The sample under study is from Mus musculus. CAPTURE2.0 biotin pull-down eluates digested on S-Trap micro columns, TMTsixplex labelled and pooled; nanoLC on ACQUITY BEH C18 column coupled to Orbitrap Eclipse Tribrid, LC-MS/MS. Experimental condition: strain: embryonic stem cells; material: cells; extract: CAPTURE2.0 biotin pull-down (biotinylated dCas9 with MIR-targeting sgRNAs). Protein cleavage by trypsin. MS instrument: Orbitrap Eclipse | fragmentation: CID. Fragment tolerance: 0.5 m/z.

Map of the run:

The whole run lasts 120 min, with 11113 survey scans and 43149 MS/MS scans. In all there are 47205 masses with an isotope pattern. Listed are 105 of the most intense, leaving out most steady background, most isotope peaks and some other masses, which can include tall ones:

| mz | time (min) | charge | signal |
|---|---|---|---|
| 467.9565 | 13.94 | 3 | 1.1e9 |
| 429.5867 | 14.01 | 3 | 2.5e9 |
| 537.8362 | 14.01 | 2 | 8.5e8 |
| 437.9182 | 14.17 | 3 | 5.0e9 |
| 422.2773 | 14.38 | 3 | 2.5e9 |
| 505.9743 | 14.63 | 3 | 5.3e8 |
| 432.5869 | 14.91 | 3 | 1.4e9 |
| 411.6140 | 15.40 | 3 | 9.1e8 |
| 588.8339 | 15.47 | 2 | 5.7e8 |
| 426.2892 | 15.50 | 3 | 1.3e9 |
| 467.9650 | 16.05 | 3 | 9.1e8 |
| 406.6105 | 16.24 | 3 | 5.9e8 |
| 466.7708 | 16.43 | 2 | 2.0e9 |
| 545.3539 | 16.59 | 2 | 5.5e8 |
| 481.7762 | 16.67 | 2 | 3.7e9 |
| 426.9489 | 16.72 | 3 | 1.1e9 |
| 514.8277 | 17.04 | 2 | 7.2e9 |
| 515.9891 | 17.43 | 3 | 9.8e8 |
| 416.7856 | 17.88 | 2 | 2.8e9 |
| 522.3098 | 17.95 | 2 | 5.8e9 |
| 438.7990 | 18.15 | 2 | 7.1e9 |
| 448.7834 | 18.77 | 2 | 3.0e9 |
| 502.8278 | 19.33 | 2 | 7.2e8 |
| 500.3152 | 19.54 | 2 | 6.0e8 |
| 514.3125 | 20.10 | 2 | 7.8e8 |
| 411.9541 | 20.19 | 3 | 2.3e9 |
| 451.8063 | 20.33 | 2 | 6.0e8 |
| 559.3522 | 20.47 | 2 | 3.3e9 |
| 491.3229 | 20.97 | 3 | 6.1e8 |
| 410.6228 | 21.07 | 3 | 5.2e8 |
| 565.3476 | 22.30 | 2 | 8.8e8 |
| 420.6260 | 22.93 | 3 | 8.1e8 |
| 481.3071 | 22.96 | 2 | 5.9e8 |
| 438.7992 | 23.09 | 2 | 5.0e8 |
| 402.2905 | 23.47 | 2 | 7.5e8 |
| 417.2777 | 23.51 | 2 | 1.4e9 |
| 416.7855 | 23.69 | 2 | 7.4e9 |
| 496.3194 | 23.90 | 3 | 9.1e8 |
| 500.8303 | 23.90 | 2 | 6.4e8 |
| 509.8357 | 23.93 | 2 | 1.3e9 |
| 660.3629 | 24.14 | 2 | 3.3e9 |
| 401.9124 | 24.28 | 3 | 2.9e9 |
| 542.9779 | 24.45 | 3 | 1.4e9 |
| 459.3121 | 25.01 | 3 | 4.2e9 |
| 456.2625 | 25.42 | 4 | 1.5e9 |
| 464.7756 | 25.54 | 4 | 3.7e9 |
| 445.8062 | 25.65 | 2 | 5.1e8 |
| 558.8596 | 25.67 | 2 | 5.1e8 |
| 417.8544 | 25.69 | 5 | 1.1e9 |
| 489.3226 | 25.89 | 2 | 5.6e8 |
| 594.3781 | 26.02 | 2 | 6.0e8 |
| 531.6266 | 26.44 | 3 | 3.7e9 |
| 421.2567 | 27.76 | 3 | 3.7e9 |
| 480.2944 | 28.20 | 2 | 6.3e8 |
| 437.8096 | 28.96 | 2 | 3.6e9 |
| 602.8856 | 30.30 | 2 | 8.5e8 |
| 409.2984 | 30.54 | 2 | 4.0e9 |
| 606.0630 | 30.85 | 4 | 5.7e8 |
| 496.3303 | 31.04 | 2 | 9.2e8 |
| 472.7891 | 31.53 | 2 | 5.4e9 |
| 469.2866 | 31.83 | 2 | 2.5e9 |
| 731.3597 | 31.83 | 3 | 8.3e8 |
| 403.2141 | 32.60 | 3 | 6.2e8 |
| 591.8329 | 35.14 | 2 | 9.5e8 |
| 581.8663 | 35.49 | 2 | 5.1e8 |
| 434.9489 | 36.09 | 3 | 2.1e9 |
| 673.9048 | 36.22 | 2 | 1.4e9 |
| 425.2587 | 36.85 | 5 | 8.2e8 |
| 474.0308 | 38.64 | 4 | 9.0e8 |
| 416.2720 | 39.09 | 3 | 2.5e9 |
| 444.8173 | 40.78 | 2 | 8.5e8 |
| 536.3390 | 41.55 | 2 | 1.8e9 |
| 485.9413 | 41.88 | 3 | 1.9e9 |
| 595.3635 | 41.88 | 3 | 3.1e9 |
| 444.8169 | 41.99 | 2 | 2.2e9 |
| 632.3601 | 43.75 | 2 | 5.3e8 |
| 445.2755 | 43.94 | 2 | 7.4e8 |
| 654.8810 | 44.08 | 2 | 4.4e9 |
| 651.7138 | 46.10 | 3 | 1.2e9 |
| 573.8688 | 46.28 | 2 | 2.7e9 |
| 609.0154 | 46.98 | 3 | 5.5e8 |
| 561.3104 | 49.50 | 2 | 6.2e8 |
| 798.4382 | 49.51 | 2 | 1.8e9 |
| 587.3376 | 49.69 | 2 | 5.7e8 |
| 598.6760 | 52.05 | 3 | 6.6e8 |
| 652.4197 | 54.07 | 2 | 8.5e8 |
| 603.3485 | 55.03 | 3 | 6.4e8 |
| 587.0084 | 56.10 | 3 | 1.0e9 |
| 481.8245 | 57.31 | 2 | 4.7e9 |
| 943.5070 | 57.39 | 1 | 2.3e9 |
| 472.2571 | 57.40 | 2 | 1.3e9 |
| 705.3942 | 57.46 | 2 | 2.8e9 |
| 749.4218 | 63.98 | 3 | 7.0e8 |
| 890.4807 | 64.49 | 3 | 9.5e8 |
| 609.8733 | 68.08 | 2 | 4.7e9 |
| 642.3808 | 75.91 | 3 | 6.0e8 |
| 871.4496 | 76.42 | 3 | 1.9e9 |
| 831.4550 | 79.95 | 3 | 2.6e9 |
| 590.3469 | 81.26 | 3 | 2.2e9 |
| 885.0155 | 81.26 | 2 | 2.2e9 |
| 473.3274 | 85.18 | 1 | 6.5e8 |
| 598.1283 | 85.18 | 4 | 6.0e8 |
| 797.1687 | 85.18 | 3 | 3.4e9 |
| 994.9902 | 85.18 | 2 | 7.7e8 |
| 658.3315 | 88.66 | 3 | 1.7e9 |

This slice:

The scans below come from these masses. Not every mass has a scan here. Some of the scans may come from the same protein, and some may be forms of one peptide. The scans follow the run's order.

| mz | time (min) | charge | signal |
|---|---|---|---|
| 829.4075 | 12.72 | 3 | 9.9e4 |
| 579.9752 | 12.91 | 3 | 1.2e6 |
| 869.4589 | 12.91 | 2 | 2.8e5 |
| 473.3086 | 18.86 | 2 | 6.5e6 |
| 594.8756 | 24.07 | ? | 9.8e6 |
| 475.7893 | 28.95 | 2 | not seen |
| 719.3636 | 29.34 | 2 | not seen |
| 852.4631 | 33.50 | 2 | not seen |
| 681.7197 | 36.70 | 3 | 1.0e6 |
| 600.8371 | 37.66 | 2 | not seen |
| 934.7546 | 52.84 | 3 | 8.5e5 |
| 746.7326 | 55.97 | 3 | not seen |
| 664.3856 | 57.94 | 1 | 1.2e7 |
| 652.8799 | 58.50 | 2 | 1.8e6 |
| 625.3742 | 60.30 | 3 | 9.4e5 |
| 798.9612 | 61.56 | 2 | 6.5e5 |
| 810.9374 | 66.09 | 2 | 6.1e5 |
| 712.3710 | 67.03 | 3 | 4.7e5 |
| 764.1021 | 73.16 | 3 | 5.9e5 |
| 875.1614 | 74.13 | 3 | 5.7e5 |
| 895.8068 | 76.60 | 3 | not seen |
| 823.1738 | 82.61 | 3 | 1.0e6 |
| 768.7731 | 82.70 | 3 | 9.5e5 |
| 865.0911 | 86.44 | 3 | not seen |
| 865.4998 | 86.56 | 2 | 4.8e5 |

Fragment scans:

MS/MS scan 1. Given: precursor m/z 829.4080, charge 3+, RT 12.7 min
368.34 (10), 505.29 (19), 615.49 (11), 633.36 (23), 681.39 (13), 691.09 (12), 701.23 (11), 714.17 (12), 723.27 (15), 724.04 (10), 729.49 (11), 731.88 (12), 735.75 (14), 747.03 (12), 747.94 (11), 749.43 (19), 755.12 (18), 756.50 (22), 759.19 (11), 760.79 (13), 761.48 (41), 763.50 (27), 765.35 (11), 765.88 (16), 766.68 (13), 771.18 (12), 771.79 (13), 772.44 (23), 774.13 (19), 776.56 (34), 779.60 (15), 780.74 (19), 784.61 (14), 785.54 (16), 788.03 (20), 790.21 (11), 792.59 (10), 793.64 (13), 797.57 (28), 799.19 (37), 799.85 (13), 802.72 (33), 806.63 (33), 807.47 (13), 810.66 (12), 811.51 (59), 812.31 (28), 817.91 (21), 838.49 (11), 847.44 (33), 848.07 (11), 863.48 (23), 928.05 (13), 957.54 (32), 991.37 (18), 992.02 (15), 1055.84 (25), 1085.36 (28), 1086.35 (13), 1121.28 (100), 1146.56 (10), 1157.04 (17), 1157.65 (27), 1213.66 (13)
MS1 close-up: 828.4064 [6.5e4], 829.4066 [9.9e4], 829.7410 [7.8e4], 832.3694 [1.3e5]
ID: (tmt)-SQQQQQQQQQQQQQQMAR
Estimated confidence: 0.90
Fragment matches: 505.29 (y4+); 633.36 (y5+); 761.48 (y6+); 765.35 (y12++); 799.19 (b11++); 811.51 (b5-H2O+); 812.31 (b5-H2O+ isotope); 863.48 (b12++); 957.54 (b6+ or y15++); 1055.84 (b15++); 1121.28 (b16++); 1157.04 (b17++); 1213.66 (b8+)

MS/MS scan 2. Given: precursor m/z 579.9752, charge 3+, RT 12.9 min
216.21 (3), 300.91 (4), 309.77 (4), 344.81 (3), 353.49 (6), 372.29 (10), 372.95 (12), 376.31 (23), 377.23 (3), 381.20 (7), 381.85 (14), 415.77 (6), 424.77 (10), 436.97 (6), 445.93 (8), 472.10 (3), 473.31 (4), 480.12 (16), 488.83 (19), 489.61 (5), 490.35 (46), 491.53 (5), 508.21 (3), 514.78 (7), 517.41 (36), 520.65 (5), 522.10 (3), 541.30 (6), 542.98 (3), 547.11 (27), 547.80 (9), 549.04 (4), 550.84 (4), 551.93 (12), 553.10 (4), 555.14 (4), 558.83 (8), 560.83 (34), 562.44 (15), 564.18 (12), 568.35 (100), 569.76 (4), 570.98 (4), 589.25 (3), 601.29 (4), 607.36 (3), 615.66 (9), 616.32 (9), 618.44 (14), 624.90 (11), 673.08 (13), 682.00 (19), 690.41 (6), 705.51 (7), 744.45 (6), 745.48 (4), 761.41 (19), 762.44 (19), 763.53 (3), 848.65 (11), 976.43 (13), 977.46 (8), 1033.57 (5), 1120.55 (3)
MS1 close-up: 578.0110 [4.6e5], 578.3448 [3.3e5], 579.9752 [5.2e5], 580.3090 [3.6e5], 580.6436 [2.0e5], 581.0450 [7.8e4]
ID: (tmt)-SQGSTASQGSQNK(tmt)
Estimated confidence: 0.99
Fragment matches: 309.77 (y3++); 372.29 (b6-H2O++); 376.31 (y1+); 377.23 (y1+ isotope); 381.20 (b6++); 415.77 (b7-H2O++); 424.77 (b7++); 445.93 (y6++); 473.31 (y2-NH3+); 488.83 (b8++); 490.35 (y2+); 491.53 (y2+ isotope); 517.41 (b9++); 551.93 (b10-H2O++); 560.83 (b10++); 589.25 (b4+); 618.44 (y3+); 624.90 (b11++); 673.08 (b12-H2O++); 682.00 (b12++); 690.41 (b5+); 705.51 (y4+); 761.41 (b6+); 762.44 (y5+); 763.53 (y5+ isotope); 976.43 (b8+); 1033.57 (b9+); 1120.55 (b10+)

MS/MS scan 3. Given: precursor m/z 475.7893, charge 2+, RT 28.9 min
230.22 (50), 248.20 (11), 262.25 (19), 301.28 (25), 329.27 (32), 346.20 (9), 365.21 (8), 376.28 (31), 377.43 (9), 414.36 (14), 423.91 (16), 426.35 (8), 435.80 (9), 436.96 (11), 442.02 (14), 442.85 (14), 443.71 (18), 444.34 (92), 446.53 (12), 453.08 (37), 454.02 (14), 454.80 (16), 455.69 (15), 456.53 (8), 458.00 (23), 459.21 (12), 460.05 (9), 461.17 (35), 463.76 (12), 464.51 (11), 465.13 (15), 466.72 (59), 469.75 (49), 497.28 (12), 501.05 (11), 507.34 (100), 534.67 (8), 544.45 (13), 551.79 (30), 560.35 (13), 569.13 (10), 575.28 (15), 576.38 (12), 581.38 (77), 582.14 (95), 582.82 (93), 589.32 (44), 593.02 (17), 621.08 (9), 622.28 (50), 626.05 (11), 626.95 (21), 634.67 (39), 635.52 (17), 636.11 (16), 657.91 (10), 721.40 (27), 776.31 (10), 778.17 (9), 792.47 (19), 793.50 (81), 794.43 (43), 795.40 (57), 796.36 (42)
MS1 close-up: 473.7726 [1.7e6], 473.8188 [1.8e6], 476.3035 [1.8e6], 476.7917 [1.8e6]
ID: (tmt)-ALHAGPR
Estimated confidence: 0.30
Other possibilities: something else, probability 0.70
Fragment matches: 301.28 (b1+); 329.27 (y3+); 414.36 (b2+); 466.72 (precursor-H2O++); 622.28 (b4+)

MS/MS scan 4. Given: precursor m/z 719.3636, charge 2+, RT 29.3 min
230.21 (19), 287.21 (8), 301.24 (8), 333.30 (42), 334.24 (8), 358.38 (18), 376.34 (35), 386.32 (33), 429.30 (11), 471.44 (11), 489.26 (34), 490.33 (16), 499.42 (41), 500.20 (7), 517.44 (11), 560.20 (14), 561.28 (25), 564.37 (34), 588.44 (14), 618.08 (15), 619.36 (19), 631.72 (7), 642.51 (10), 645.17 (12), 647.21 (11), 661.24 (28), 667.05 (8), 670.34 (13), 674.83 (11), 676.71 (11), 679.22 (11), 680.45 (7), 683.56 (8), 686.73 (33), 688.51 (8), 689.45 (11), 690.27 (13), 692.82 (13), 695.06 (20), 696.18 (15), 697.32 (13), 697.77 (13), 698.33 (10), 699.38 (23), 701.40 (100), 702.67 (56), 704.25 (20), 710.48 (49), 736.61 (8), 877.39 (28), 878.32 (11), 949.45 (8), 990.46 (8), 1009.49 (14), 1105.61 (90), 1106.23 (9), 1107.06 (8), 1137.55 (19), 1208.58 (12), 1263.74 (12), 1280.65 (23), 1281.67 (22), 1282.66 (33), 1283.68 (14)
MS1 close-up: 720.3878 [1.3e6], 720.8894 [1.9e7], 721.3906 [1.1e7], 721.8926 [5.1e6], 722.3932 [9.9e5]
ID: (tmt)-AQMSTEIDSAR
Estimated confidence: 0.99
Fragment matches: 301.24 (b1+); 333.30 (y3+); 429.30 (b2+); 560.20 (b3+ or y10-H2O++); 561.28 (y5+); 619.36 (a4+); 690.27 (y6+); 710.48 (precursor-H2O++); 877.39 (b6+); 878.32 (b6+ isotope); 990.46 (b7+); 1009.49 (y9+); 1105.61 (b8+); 1137.55 (y10+); 1263.74 (b10+)

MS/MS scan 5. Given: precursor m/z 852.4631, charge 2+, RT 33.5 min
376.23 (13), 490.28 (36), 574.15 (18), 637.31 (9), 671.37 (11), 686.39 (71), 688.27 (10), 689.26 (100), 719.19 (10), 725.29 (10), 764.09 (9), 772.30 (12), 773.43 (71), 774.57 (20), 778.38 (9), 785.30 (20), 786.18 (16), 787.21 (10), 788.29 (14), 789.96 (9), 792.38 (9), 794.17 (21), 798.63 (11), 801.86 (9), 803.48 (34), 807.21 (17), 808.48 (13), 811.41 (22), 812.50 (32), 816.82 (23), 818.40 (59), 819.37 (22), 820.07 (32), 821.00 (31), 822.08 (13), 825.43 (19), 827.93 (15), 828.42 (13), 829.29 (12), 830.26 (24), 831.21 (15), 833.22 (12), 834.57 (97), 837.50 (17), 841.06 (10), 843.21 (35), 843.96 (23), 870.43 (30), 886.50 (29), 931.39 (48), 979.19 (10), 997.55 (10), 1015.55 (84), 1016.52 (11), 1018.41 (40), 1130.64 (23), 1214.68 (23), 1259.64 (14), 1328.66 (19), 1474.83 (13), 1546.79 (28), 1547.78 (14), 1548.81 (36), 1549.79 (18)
ID: (tmt)-SQEDEISPVNK(tmt)
Estimated confidence: 0.99
Fragment matches: 376.23 (y1+); 490.28 (y2+); 574.15 (b3+); 671.37 (b4-H2O+); 686.39 (y4+); 689.26 (b4+); 773.43 (y5+); 774.57 (y5+ isotope); 818.40 (b5+); 819.37 (b5+ isotope); 843.21 (precursor-H2O++); 886.50 (y6+); 931.39 (b6+); 997.55 (y7-H2O+); 1015.55 (y7+); 1016.52 (y7+ isotope); 1018.41 (b7+); 1130.64 (y8+); 1214.68 (b9+); 1259.64 (y9+); 1328.66 (b10+)

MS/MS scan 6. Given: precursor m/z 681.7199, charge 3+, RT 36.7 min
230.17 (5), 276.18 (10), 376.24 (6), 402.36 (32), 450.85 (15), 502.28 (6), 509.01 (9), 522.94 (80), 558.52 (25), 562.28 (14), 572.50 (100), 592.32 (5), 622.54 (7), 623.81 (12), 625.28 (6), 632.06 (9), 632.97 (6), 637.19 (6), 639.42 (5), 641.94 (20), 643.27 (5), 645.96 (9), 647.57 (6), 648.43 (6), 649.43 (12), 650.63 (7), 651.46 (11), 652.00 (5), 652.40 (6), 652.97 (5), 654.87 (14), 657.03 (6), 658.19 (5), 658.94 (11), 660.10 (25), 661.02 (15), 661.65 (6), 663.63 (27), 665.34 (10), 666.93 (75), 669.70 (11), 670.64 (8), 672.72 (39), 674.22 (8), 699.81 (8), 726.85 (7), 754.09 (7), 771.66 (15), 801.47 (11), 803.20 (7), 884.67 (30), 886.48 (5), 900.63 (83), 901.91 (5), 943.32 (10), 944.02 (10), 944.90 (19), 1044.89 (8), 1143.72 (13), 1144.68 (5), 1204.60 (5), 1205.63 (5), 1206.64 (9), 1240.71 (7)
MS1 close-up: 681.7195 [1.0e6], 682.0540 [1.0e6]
ID: (tmt)-K(tmt)TDLQVPETAPETR
Estimated confidence: 0.99
Fragment matches: 276.18 (y2+); 402.36 (y7++ or b3++); 450.85 (y8++); 502.28 (y4+); 522.94 (b5++); 572.50 (b6++); 674.22 (y6+); 771.66 (b10++); 884.67 (b12++); 900.63 (y8+); 1143.72 (b6+); 1144.68 (b6+ isotope)

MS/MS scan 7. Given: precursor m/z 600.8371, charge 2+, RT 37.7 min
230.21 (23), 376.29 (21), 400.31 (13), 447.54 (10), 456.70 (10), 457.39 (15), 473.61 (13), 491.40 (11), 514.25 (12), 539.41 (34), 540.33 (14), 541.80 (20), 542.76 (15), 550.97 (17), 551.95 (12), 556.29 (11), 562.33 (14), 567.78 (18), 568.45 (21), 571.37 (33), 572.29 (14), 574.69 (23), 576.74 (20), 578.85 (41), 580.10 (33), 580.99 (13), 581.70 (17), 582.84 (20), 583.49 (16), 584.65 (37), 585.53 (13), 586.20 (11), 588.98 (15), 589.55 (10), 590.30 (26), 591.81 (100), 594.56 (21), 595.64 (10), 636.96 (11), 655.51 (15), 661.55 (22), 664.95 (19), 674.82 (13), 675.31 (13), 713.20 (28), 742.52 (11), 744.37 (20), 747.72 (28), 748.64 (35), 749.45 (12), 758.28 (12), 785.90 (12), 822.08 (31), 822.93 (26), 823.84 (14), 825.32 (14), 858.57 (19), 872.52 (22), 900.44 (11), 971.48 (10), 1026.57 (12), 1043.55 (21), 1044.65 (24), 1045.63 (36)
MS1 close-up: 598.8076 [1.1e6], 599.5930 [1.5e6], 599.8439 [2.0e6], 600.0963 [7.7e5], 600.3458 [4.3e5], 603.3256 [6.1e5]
ID: (tmt)-AGVGPFNPGR
Estimated confidence: 0.90
Fragment matches: 457.39 (b3+); 514.25 (b4+); 590.30 (y5+); 591.81 (precursor-H2O++); 744.37 (y7+); 758.28 (b6+); 872.52 (b7+); 900.44 (y9+); 1026.57 (b9+)

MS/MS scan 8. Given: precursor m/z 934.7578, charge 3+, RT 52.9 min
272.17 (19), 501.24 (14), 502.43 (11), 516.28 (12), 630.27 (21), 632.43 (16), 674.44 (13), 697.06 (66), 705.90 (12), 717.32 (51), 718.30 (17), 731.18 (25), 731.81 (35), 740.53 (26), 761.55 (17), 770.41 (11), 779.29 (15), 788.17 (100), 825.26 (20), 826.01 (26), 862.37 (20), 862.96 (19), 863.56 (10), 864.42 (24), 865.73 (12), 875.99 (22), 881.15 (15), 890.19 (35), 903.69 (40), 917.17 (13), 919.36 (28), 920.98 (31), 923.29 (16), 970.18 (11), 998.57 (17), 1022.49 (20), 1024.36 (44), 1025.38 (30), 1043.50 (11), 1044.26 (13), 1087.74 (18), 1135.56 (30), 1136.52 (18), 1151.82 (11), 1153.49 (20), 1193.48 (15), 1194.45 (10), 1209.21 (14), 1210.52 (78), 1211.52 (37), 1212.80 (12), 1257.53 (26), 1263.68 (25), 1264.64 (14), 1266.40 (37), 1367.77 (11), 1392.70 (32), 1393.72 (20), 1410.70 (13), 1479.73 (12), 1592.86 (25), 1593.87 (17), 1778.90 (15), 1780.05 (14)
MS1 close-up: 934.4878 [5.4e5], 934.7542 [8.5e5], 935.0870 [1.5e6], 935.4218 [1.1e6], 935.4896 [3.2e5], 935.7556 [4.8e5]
ID: (tmt)-ASQGTSTC(cam)LQESLGEC(cam)FSENDPR
Estimated confidence: 0.99
Fragment matches: 272.17 (y2+); 501.24 (y4+); 516.28 (b3+); 630.27 (y5+); 632.43 (b10++); 674.44 (b5+); 697.06 (b11++); 705.90 (y12++); 717.32 (y6+); 718.30 (y6+ isotope); 740.53 (b12++); 761.55 (b6+ or y13-H2O++); 770.41 (y13++); 788.17 (b13-H2O++); 862.37 (b7+); 864.42 (y7+); 881.15 (b15-H2O++); 890.19 (b15++); 970.18 (b16++); 1022.49 (b8+); 1024.36 (y8+); 1025.38 (y8+ isotope); 1043.50 (b17++); 1135.56 (b9+); 1136.52 (b9+ isotope); 1151.82 (b19++); 1153.49 (y9+); 1193.48 (y10-NH3+); 1194.45 (y10-NH3+ isotope); 1210.52 (y10+); 1211.52 (y10+ isotope); 1263.68 (b10+); 1264.64 (b10+ isotope); 1266.40 (b21++); 1392.70 (b11+); 1393.72 (b11+ isotope); 1410.70 (y12+); 1479.73 (b12+); 1592.86 (b13+); 1593.87 (b13+ isotope); 1778.90 (b15+); 1780.05 (b15+ isotope)

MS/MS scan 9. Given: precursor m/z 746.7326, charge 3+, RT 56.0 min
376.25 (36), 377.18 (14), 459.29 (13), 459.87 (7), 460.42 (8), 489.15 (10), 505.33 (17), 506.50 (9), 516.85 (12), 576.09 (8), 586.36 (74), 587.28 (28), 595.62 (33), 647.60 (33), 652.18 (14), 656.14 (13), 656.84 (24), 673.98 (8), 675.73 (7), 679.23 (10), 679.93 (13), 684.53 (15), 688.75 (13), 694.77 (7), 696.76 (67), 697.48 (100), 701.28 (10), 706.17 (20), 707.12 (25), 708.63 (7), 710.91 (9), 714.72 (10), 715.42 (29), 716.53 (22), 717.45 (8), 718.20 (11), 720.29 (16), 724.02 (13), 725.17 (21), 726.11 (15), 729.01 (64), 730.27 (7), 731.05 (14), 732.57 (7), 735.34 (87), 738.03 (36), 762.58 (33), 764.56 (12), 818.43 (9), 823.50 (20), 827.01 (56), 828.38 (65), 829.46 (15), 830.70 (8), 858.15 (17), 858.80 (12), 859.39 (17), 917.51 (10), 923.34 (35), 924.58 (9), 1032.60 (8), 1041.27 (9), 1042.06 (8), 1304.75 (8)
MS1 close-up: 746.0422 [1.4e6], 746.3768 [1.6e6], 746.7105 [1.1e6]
ID: (tmt)-TEGGEDYTGATVIEPLK(tmt)
Estimated confidence: 0.99
Fragment matches: 376.25 (y1+); 489.15 (y2+ or a3+); 586.36 (y3+); 587.28 (y3+ isotope); 647.60 (b11-H2O++); 656.14 (b11++); 696.76 (b12-H2O++); 706.17 (b12++); 710.91 (y11++); 715.42 (y4+); 762.58 (b13++); 818.43 (b6+); 827.01 (b14++); 828.38 (y5+); 829.46 (y5+ isotope)

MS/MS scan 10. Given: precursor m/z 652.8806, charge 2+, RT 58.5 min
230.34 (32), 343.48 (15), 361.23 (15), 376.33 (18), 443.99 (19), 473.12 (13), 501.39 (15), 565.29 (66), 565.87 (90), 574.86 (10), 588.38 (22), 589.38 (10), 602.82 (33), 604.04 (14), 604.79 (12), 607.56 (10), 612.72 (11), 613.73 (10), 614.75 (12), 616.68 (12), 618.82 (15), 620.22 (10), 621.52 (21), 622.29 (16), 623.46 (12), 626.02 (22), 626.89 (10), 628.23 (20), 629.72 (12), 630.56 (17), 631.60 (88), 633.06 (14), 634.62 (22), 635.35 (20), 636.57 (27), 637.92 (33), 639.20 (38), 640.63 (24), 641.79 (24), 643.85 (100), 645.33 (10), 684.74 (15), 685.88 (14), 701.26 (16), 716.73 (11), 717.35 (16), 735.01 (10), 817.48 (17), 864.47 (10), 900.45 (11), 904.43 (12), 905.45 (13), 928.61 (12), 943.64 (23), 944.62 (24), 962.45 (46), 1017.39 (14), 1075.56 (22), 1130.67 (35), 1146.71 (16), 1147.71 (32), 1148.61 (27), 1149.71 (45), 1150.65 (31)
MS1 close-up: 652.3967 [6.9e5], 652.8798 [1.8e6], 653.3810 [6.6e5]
ID: (tmt)-LGTMANSIIR
Estimated confidence: 0.99
Fragment matches: 501.39 (b3+); 643.85 (precursor-H2O++); 817.48 (b6+); 904.43 (b7+); 905.45 (y8+); 962.45 (y9+); 1017.39 (b8+); 1130.67 (b9+)

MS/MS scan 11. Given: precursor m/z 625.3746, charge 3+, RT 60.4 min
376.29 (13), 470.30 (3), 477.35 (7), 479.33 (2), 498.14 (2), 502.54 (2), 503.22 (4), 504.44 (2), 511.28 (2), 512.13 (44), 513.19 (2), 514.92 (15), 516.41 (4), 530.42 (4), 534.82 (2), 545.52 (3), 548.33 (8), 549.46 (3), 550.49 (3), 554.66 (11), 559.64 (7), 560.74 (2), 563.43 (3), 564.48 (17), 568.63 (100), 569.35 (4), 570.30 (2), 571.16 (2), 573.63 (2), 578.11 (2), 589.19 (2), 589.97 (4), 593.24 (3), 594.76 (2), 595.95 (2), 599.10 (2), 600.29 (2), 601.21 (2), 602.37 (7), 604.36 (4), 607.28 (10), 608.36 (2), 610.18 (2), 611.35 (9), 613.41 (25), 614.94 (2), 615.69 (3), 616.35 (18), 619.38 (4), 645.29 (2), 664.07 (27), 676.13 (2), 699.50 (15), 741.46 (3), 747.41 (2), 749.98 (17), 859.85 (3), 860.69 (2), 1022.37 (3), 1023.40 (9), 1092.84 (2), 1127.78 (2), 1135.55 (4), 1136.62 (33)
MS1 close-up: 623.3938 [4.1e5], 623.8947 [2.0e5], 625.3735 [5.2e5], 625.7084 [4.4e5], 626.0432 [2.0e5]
ID: (tmt)-SLNIAASAAVQAATK(tmt)
Estimated confidence: 0.90
Fragment matches: 376.29 (y1+); 477.35 (y2+); 514.92 (b9++); 516.41 (a3+); 548.33 (y3+); 549.46 (y3+ isotope); 564.48 (b10++); 602.37 (y4-NH3+); 664.07 (b12++); 699.50 (b13++); 749.98 (b14++); 1127.78 (b10+)

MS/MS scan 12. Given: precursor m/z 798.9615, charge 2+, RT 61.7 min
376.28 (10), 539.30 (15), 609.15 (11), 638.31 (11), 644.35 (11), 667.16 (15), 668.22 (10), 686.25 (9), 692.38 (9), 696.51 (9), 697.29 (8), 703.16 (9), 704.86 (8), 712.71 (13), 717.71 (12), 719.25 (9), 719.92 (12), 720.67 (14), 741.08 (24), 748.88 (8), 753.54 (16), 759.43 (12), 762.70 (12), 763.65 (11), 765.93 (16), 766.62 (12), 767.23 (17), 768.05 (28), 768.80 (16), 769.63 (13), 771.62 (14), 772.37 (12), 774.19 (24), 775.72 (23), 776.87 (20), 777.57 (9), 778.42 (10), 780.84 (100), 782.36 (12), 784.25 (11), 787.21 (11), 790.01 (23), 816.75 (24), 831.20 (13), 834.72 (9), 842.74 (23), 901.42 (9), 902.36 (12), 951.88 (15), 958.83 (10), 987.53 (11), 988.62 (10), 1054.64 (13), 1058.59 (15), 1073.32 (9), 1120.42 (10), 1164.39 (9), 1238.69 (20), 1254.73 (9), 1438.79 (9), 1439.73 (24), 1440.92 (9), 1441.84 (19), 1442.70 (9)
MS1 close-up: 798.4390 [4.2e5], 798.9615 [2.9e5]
ID: (tmt)-ITVTWGNYGK(tmt)
Estimated confidence: 0.90
Fragment matches: 376.28 (y1+); 644.35 (b4+); 692.38 (y4-H2O+); 767.23 (y5+); 790.01 (precursor-H2O++); 1054.64 (y7+); 1254.73 (y9+)

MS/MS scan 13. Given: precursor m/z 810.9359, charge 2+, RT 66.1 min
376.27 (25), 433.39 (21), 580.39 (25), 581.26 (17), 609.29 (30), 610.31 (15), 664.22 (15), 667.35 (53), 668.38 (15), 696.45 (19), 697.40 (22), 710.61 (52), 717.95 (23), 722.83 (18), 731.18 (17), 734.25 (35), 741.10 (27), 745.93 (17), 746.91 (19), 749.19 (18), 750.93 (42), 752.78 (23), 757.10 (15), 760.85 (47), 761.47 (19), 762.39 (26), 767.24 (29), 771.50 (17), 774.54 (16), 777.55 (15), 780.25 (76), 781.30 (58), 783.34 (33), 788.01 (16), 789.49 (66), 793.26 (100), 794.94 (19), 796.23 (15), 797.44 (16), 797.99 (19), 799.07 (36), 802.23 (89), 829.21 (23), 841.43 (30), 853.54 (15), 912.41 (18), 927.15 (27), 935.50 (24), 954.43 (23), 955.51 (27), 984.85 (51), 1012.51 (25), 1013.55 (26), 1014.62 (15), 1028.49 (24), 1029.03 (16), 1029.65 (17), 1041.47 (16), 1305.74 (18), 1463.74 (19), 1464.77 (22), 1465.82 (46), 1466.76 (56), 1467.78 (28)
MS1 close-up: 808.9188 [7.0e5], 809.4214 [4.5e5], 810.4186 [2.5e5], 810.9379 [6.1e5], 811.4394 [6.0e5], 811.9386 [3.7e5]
ID: (tmt)-SYETMLSFGK(tmt)
Estimated confidence: 0.99
Fragment matches: 376.27 (y1+); 433.39 (y2+); 580.39 (y3+); 609.29 (b3+); 610.31 (b3+ isotope); 667.35 (y4+); 668.38 (y4+ isotope); 802.23 (precursor-H2O++); 841.43 (b5+); 954.43 (b6+); 1012.51 (y7+); 1013.55 (a7+); 1041.47 (b7+)

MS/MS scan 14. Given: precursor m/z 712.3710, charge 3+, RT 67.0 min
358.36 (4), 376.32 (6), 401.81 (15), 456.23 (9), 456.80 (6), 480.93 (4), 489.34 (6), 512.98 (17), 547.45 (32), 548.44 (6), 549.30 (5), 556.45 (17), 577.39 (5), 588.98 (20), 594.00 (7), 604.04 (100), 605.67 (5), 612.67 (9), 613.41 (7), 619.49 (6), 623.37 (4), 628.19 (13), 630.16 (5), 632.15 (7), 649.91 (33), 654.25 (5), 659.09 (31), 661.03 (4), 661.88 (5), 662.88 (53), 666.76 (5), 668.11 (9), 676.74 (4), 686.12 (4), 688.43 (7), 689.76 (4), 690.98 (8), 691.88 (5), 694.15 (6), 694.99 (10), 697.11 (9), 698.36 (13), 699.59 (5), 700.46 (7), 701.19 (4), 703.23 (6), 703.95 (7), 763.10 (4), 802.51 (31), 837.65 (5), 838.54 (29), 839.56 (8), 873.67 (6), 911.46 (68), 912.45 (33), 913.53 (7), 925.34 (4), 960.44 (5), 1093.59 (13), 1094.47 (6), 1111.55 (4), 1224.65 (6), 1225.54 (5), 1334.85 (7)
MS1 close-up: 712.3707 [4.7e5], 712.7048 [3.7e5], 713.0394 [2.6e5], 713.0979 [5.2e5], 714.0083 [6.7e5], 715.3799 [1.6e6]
ID: (tmt)-C(cam)VDSSFVSLPVPESNLR
Estimated confidence: 0.99
Fragment matches: 401.81 (y3+); 456.23 (y8++); 512.98 (y9++ or b7++); 556.45 (y10++ or b8++); 604.04 (b3+); 605.67 (y11++); 612.67 (b9++); 690.98 (b4+); 697.11 (y6-H2O+); 911.46 (y8+); 912.45 (y8+ isotope); 925.34 (b6+)

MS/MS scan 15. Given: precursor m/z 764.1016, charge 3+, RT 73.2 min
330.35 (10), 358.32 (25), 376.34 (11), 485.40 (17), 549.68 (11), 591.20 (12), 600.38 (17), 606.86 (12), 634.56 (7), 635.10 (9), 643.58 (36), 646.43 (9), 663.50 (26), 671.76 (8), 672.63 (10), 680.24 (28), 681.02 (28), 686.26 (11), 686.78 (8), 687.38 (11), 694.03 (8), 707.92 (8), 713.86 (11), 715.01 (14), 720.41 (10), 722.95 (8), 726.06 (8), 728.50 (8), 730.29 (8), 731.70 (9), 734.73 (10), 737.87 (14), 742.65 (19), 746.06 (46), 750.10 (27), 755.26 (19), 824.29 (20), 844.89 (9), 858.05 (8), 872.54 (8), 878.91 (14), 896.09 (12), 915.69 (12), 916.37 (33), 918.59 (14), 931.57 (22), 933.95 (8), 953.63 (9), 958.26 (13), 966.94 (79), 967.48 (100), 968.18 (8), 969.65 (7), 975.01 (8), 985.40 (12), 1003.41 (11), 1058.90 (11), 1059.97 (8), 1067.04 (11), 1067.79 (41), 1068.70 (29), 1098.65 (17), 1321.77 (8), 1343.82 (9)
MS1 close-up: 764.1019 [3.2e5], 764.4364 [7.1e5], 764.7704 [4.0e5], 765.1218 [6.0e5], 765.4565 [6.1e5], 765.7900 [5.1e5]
ID: (tmt)-QPFTIDNFEIGRPLGK(tmt)
Estimated confidence: 0.99
Fragment matches: 330.35 (a1+); 358.32 (b1+); 376.34 (y1+); 485.40 (y7++); 643.58 (y4+); 746.06 (b11++); 918.59 (y14++); 931.57 (b6+); 958.26 (b15++ or y15-H2O++); 967.48 (y15++); 969.65 (y7+); 1098.65 (y8+); 1321.77 (b9+)

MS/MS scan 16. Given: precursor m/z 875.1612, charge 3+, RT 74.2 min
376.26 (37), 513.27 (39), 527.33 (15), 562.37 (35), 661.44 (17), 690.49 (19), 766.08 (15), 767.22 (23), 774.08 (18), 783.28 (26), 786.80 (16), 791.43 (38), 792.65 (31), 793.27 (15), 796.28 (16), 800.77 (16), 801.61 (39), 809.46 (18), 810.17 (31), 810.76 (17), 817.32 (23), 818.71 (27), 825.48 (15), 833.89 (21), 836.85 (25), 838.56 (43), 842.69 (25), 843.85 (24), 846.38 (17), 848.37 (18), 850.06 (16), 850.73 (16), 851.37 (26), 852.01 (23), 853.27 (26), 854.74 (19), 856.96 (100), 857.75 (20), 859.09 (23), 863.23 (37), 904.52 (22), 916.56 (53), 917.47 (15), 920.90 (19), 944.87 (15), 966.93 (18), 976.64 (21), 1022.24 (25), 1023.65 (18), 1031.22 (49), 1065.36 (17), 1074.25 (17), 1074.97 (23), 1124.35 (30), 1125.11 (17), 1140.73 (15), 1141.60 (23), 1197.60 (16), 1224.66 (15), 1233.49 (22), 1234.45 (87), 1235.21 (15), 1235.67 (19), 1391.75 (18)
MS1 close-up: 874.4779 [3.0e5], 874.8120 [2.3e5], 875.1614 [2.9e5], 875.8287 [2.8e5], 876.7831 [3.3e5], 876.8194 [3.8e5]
ID: (tmt)-LALQQLQAQMEDYK(tmt)EK(tmt)
Estimated confidence: 0.90
Fragment matches: 376.26 (y1+); 513.27 (y4++ or b7++); 527.33 (b3+); 800.77 (y9++); 920.90 (y11++); 1124.35 (b15++); 1140.73 (y5+); 1141.60 (y15++)

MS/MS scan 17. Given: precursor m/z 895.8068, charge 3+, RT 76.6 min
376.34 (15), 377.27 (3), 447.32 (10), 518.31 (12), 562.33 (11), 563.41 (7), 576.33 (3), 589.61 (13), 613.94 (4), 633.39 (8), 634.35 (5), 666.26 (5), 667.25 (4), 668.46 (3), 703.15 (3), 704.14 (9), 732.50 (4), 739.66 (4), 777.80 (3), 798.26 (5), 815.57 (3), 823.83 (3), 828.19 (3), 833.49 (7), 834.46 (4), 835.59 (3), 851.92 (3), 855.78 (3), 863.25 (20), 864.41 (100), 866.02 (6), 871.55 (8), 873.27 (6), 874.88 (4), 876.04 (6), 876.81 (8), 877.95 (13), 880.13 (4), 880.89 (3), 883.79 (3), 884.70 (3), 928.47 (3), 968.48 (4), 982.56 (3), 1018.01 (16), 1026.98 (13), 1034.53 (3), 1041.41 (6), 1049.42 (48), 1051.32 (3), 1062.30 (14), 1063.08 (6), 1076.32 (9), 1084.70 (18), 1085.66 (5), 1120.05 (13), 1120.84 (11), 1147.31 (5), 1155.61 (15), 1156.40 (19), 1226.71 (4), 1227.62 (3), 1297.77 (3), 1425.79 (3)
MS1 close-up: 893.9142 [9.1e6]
ID: (tmt)-QQLEEALNAAQEEEGNLAAAK(tmt)
Estimated confidence: 0.90
Fragment matches: 376.34 (y1+); 377.27 (y1+ isotope); 447.32 (y2+); 518.31 (y3+); 833.49 (b13-H2O++); 928.47 (b6+); 1049.42 (b17++); 1084.70 (b18++); 1120.05 (b19++); 1155.61 (b8+ or b20++); 1226.71 (b9+); 1227.62 (b9+ isotope); 1297.77 (b10+); 1425.79 (b11+)

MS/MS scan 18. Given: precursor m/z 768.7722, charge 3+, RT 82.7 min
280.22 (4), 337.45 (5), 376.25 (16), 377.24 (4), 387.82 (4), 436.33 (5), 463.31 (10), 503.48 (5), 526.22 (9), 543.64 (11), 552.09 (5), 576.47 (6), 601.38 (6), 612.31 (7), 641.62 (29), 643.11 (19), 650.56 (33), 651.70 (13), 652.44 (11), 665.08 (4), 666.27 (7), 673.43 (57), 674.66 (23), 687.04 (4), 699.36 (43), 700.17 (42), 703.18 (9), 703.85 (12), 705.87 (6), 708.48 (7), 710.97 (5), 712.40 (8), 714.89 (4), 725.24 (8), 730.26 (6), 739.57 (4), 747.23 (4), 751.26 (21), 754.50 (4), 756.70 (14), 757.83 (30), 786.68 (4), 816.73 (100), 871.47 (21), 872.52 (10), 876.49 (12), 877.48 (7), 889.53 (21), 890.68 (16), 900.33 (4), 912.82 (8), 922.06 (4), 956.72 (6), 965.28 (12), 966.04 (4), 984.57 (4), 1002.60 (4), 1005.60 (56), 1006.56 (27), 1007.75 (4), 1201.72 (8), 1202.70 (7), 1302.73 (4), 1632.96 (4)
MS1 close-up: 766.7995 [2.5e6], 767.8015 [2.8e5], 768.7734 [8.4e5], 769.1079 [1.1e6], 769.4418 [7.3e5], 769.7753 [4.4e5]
ID: (tmt)-FASDLIEPVTLDTPLSK(tmt)
Estimated confidence: 0.99
Fragment matches: 337.45 (y4++); 376.25 (y1+); 387.82 (y5++); 463.31 (y2+); 576.47 (y3+); 601.38 (b9++); 641.62 (y10-H2O++); 643.11 (b10-H2O++); 650.56 (y10++); 673.43 (y4+); 699.36 (b11-H2O++); 705.87 (y11-H2O++); 708.48 (b11++); 714.89 (y11++); 816.73 (b13++); 871.47 (y6-H2O+); 876.49 (b6+); 877.48 (b6+ isotope); 889.53 (y6+); 965.28 (b16++); 984.57 (y7-H2O+); 1002.60 (y7+); 1005.60 (b7+); 1006.56 (b7+ isotope); 1201.72 (b9+); 1302.73 (b10+)

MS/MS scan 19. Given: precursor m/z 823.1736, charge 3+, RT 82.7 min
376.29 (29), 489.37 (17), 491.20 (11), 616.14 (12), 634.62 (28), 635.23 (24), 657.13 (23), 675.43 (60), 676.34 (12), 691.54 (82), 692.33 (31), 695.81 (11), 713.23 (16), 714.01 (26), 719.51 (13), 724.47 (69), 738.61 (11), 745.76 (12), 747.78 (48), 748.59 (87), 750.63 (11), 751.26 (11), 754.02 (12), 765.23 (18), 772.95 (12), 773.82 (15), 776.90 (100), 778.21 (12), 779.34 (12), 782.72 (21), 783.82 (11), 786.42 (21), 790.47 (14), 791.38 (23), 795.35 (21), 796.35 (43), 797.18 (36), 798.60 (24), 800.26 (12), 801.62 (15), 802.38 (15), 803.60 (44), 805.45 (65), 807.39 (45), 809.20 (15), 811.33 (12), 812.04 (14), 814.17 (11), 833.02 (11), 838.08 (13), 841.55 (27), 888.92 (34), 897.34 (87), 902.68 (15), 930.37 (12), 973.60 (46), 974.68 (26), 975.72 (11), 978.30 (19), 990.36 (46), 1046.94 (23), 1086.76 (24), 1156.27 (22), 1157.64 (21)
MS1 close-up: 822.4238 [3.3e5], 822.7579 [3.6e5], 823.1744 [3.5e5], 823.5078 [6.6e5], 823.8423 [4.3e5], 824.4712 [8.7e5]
ID: (tmt)-DIK(tmt)PENLLLGLQGELK(tmt)
Estimated confidence: 0.99
Fragment matches: 376.29 (y1+); 489.37 (y2+); 657.13 (y10++); 675.43 (y4+); 676.34 (y4+ isotope); 691.54 (b8++); 714.01 (y11++); 747.78 (b9++); 776.90 (b10++); 803.60 (y5+); 833.02 (b11++); 897.34 (b12++); 973.60 (y7+); 974.68 (y7+ isotope); 990.36 (b14++); 1046.94 (b15++); 1086.76 (y8+)

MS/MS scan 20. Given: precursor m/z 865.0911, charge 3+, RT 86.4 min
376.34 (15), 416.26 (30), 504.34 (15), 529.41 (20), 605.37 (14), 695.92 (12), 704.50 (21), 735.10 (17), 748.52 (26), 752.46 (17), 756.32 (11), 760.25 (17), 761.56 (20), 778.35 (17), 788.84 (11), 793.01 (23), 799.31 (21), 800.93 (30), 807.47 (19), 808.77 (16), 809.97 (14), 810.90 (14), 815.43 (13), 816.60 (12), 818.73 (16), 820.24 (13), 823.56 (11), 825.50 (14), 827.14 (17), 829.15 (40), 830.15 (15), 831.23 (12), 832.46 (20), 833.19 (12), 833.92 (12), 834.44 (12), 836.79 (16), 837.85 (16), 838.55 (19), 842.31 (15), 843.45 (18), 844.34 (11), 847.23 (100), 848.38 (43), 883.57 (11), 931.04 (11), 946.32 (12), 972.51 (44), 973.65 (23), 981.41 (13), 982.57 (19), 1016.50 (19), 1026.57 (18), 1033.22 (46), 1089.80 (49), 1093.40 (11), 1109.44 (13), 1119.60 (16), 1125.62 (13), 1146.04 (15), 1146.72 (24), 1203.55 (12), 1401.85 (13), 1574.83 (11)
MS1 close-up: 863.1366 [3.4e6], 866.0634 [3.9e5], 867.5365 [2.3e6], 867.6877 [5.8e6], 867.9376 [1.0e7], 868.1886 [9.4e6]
ID: (tmt)-C(cam)LEQLVFGDVEDDEDALLQR
Estimated confidence: 0.90
Fragment matches: 416.26 (y3+); 529.41 (y4+); 695.92 (b10++); 760.25 (b4+ or b11++); 931.04 (b14-H2O++); 972.51 (b6+); 973.65 (b6+ isotope); 981.41 (y17++); 1033.22 (b16++); 1089.80 (b17++); 1119.60 (b7+); 1146.04 (b18++); 1203.55 (y10+)

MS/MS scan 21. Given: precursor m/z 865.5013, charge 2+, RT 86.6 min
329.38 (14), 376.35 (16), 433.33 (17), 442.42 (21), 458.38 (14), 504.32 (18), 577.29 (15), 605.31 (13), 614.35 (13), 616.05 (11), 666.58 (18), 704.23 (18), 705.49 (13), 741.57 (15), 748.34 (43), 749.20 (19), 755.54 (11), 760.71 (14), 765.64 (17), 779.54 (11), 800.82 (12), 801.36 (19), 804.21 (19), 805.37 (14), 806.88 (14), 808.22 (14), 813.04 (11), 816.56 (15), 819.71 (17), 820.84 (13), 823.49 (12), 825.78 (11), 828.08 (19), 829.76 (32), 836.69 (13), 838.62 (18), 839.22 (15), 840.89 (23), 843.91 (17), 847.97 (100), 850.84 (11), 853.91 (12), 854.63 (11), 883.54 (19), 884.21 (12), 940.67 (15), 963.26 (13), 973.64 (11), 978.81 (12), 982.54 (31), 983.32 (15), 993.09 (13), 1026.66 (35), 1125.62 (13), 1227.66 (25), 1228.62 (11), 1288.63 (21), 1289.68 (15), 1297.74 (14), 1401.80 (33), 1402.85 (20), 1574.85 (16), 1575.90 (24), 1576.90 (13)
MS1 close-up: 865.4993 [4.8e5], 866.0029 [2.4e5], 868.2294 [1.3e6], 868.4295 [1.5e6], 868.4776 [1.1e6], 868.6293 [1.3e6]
ID: (tmt)-VLYVYDMLAGK(tmt)
Estimated confidence: 0.99
Fragment matches: 329.38 (b1+); 376.35 (y1+); 433.33 (y2+); 442.42 (b2+); 504.32 (y3+); 605.31 (b3+); 748.34 (y5+); 749.20 (y5+ isotope); 982.54 (b6+); 1026.66 (y7+); 1125.62 (y8+); 1288.63 (y9+); 1289.68 (y9+ isotope); 1297.74 (b9+); 1401.80 (y10+); 1402.85 (y10+ isotope)

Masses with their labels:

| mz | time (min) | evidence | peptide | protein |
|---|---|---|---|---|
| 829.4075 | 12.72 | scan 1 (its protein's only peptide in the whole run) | (tmt)-SQQQQQQQQQQQQQQMAR | Ncor2 (rests on one peptide) |
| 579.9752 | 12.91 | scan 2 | (tmt)-SQGSTASQGSQNK(tmt) | Aurkb |
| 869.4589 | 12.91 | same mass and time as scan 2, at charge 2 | (tmt)-SQGSTASQGSQNK(tmt) | Aurkb |
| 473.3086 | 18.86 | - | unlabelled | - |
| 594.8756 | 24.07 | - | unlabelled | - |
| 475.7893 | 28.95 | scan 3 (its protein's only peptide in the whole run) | (tmt)-ALHAGPR (only a guess) | Uncharacterized protein (Q8BG96), if the peptide is right (rests on one peptide) |
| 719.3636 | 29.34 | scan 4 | (tmt)-AQMSTEIDSAR | Rif1 |
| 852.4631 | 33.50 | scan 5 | (tmt)-SQEDEISPVNK(tmt) | Rif1 |
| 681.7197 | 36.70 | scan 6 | (tmt)-K(tmt)TDLQVPETAPETR | Rif1 |
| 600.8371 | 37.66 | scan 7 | (tmt)-AGVGPFNPGR | Zmym2 |
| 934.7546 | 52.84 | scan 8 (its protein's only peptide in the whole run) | (tmt)-ASQGTSTC(cam)LQESLGEC(cam)FSENDPR | Zscan4c (rests on one peptide) |
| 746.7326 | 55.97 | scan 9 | (tmt)-TEGGEDYTGATVIEPLK(tmt) | Pold1 |
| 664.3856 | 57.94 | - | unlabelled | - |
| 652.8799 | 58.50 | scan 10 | (tmt)-LGTMANSIIR | Rif1 |
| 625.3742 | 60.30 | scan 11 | (tmt)-SLNIAASAAVQAATK(tmt) | Reep4 |
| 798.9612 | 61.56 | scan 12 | (tmt)-ITVTWGNYGK(tmt) | Pias4 |
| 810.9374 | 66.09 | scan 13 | (tmt)-SYETMLSFGK(tmt) | Reep4 |
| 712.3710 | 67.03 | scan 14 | (tmt)-C(cam)VDSSFVSLPVPESNLR | Rif1 |
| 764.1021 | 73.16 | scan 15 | (tmt)-QPFTIDNFEIGRPLGK(tmt) | Aurkb |
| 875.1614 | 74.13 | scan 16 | (tmt)-LALQQLQAQMEDYK(tmt)EK(tmt) | Cgn |
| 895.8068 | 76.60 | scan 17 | (tmt)-QQLEEALNAAQEEEGNLAAAK(tmt) | Cgn |
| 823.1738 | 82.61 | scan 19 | (tmt)-DIK(tmt)PENLLLGLQGELK(tmt) | Aurkb |
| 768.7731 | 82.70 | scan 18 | (tmt)-FASDLIEPVTLDTPLSK(tmt) | Rif1 |
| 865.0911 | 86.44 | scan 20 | (tmt)-C(cam)LEQLVFGDVEDDEDALLQR | Utp18 |
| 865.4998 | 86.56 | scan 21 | (tmt)-VLYVYDMLAGK(tmt) | Utp18 |

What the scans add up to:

- Scans 2, 15 and 19: 3 peptides of Aurora kinase B (Aurkb, O70126). These scans cover residues 62-90 and 205-220 of its 345 residues.
- Scans 4, 5, 6, 10, 14 and 18: 6 peptides of Telomere-associated protein RIF1 (Rif1, Q6PR54). These scans cover residues 1641-1657, 1738-1751, 1980-1990, 2138-2148, 2347-2363 and 2396-2405 of its 2419 residues.
- Scans 11 and 13: 2 peptides of Receptor expression-enhancing protein 4 (Reep4, Q8K072). These scans cover residues 114-123 and 125-139 of its 257 residues.
- Scans 16 and 17: 2 peptides of Cingulin (Cgn, P59242). These scans cover residues 763-783 and 855-870 of its 1191 residues.
- Scans 20 and 21: 2 peptides of U3 small nucleolar RNA-associated protein 18 homolog (Utp18, Q5SSI6). These scans cover residues 84-103 and 315-325 of its 552 residues.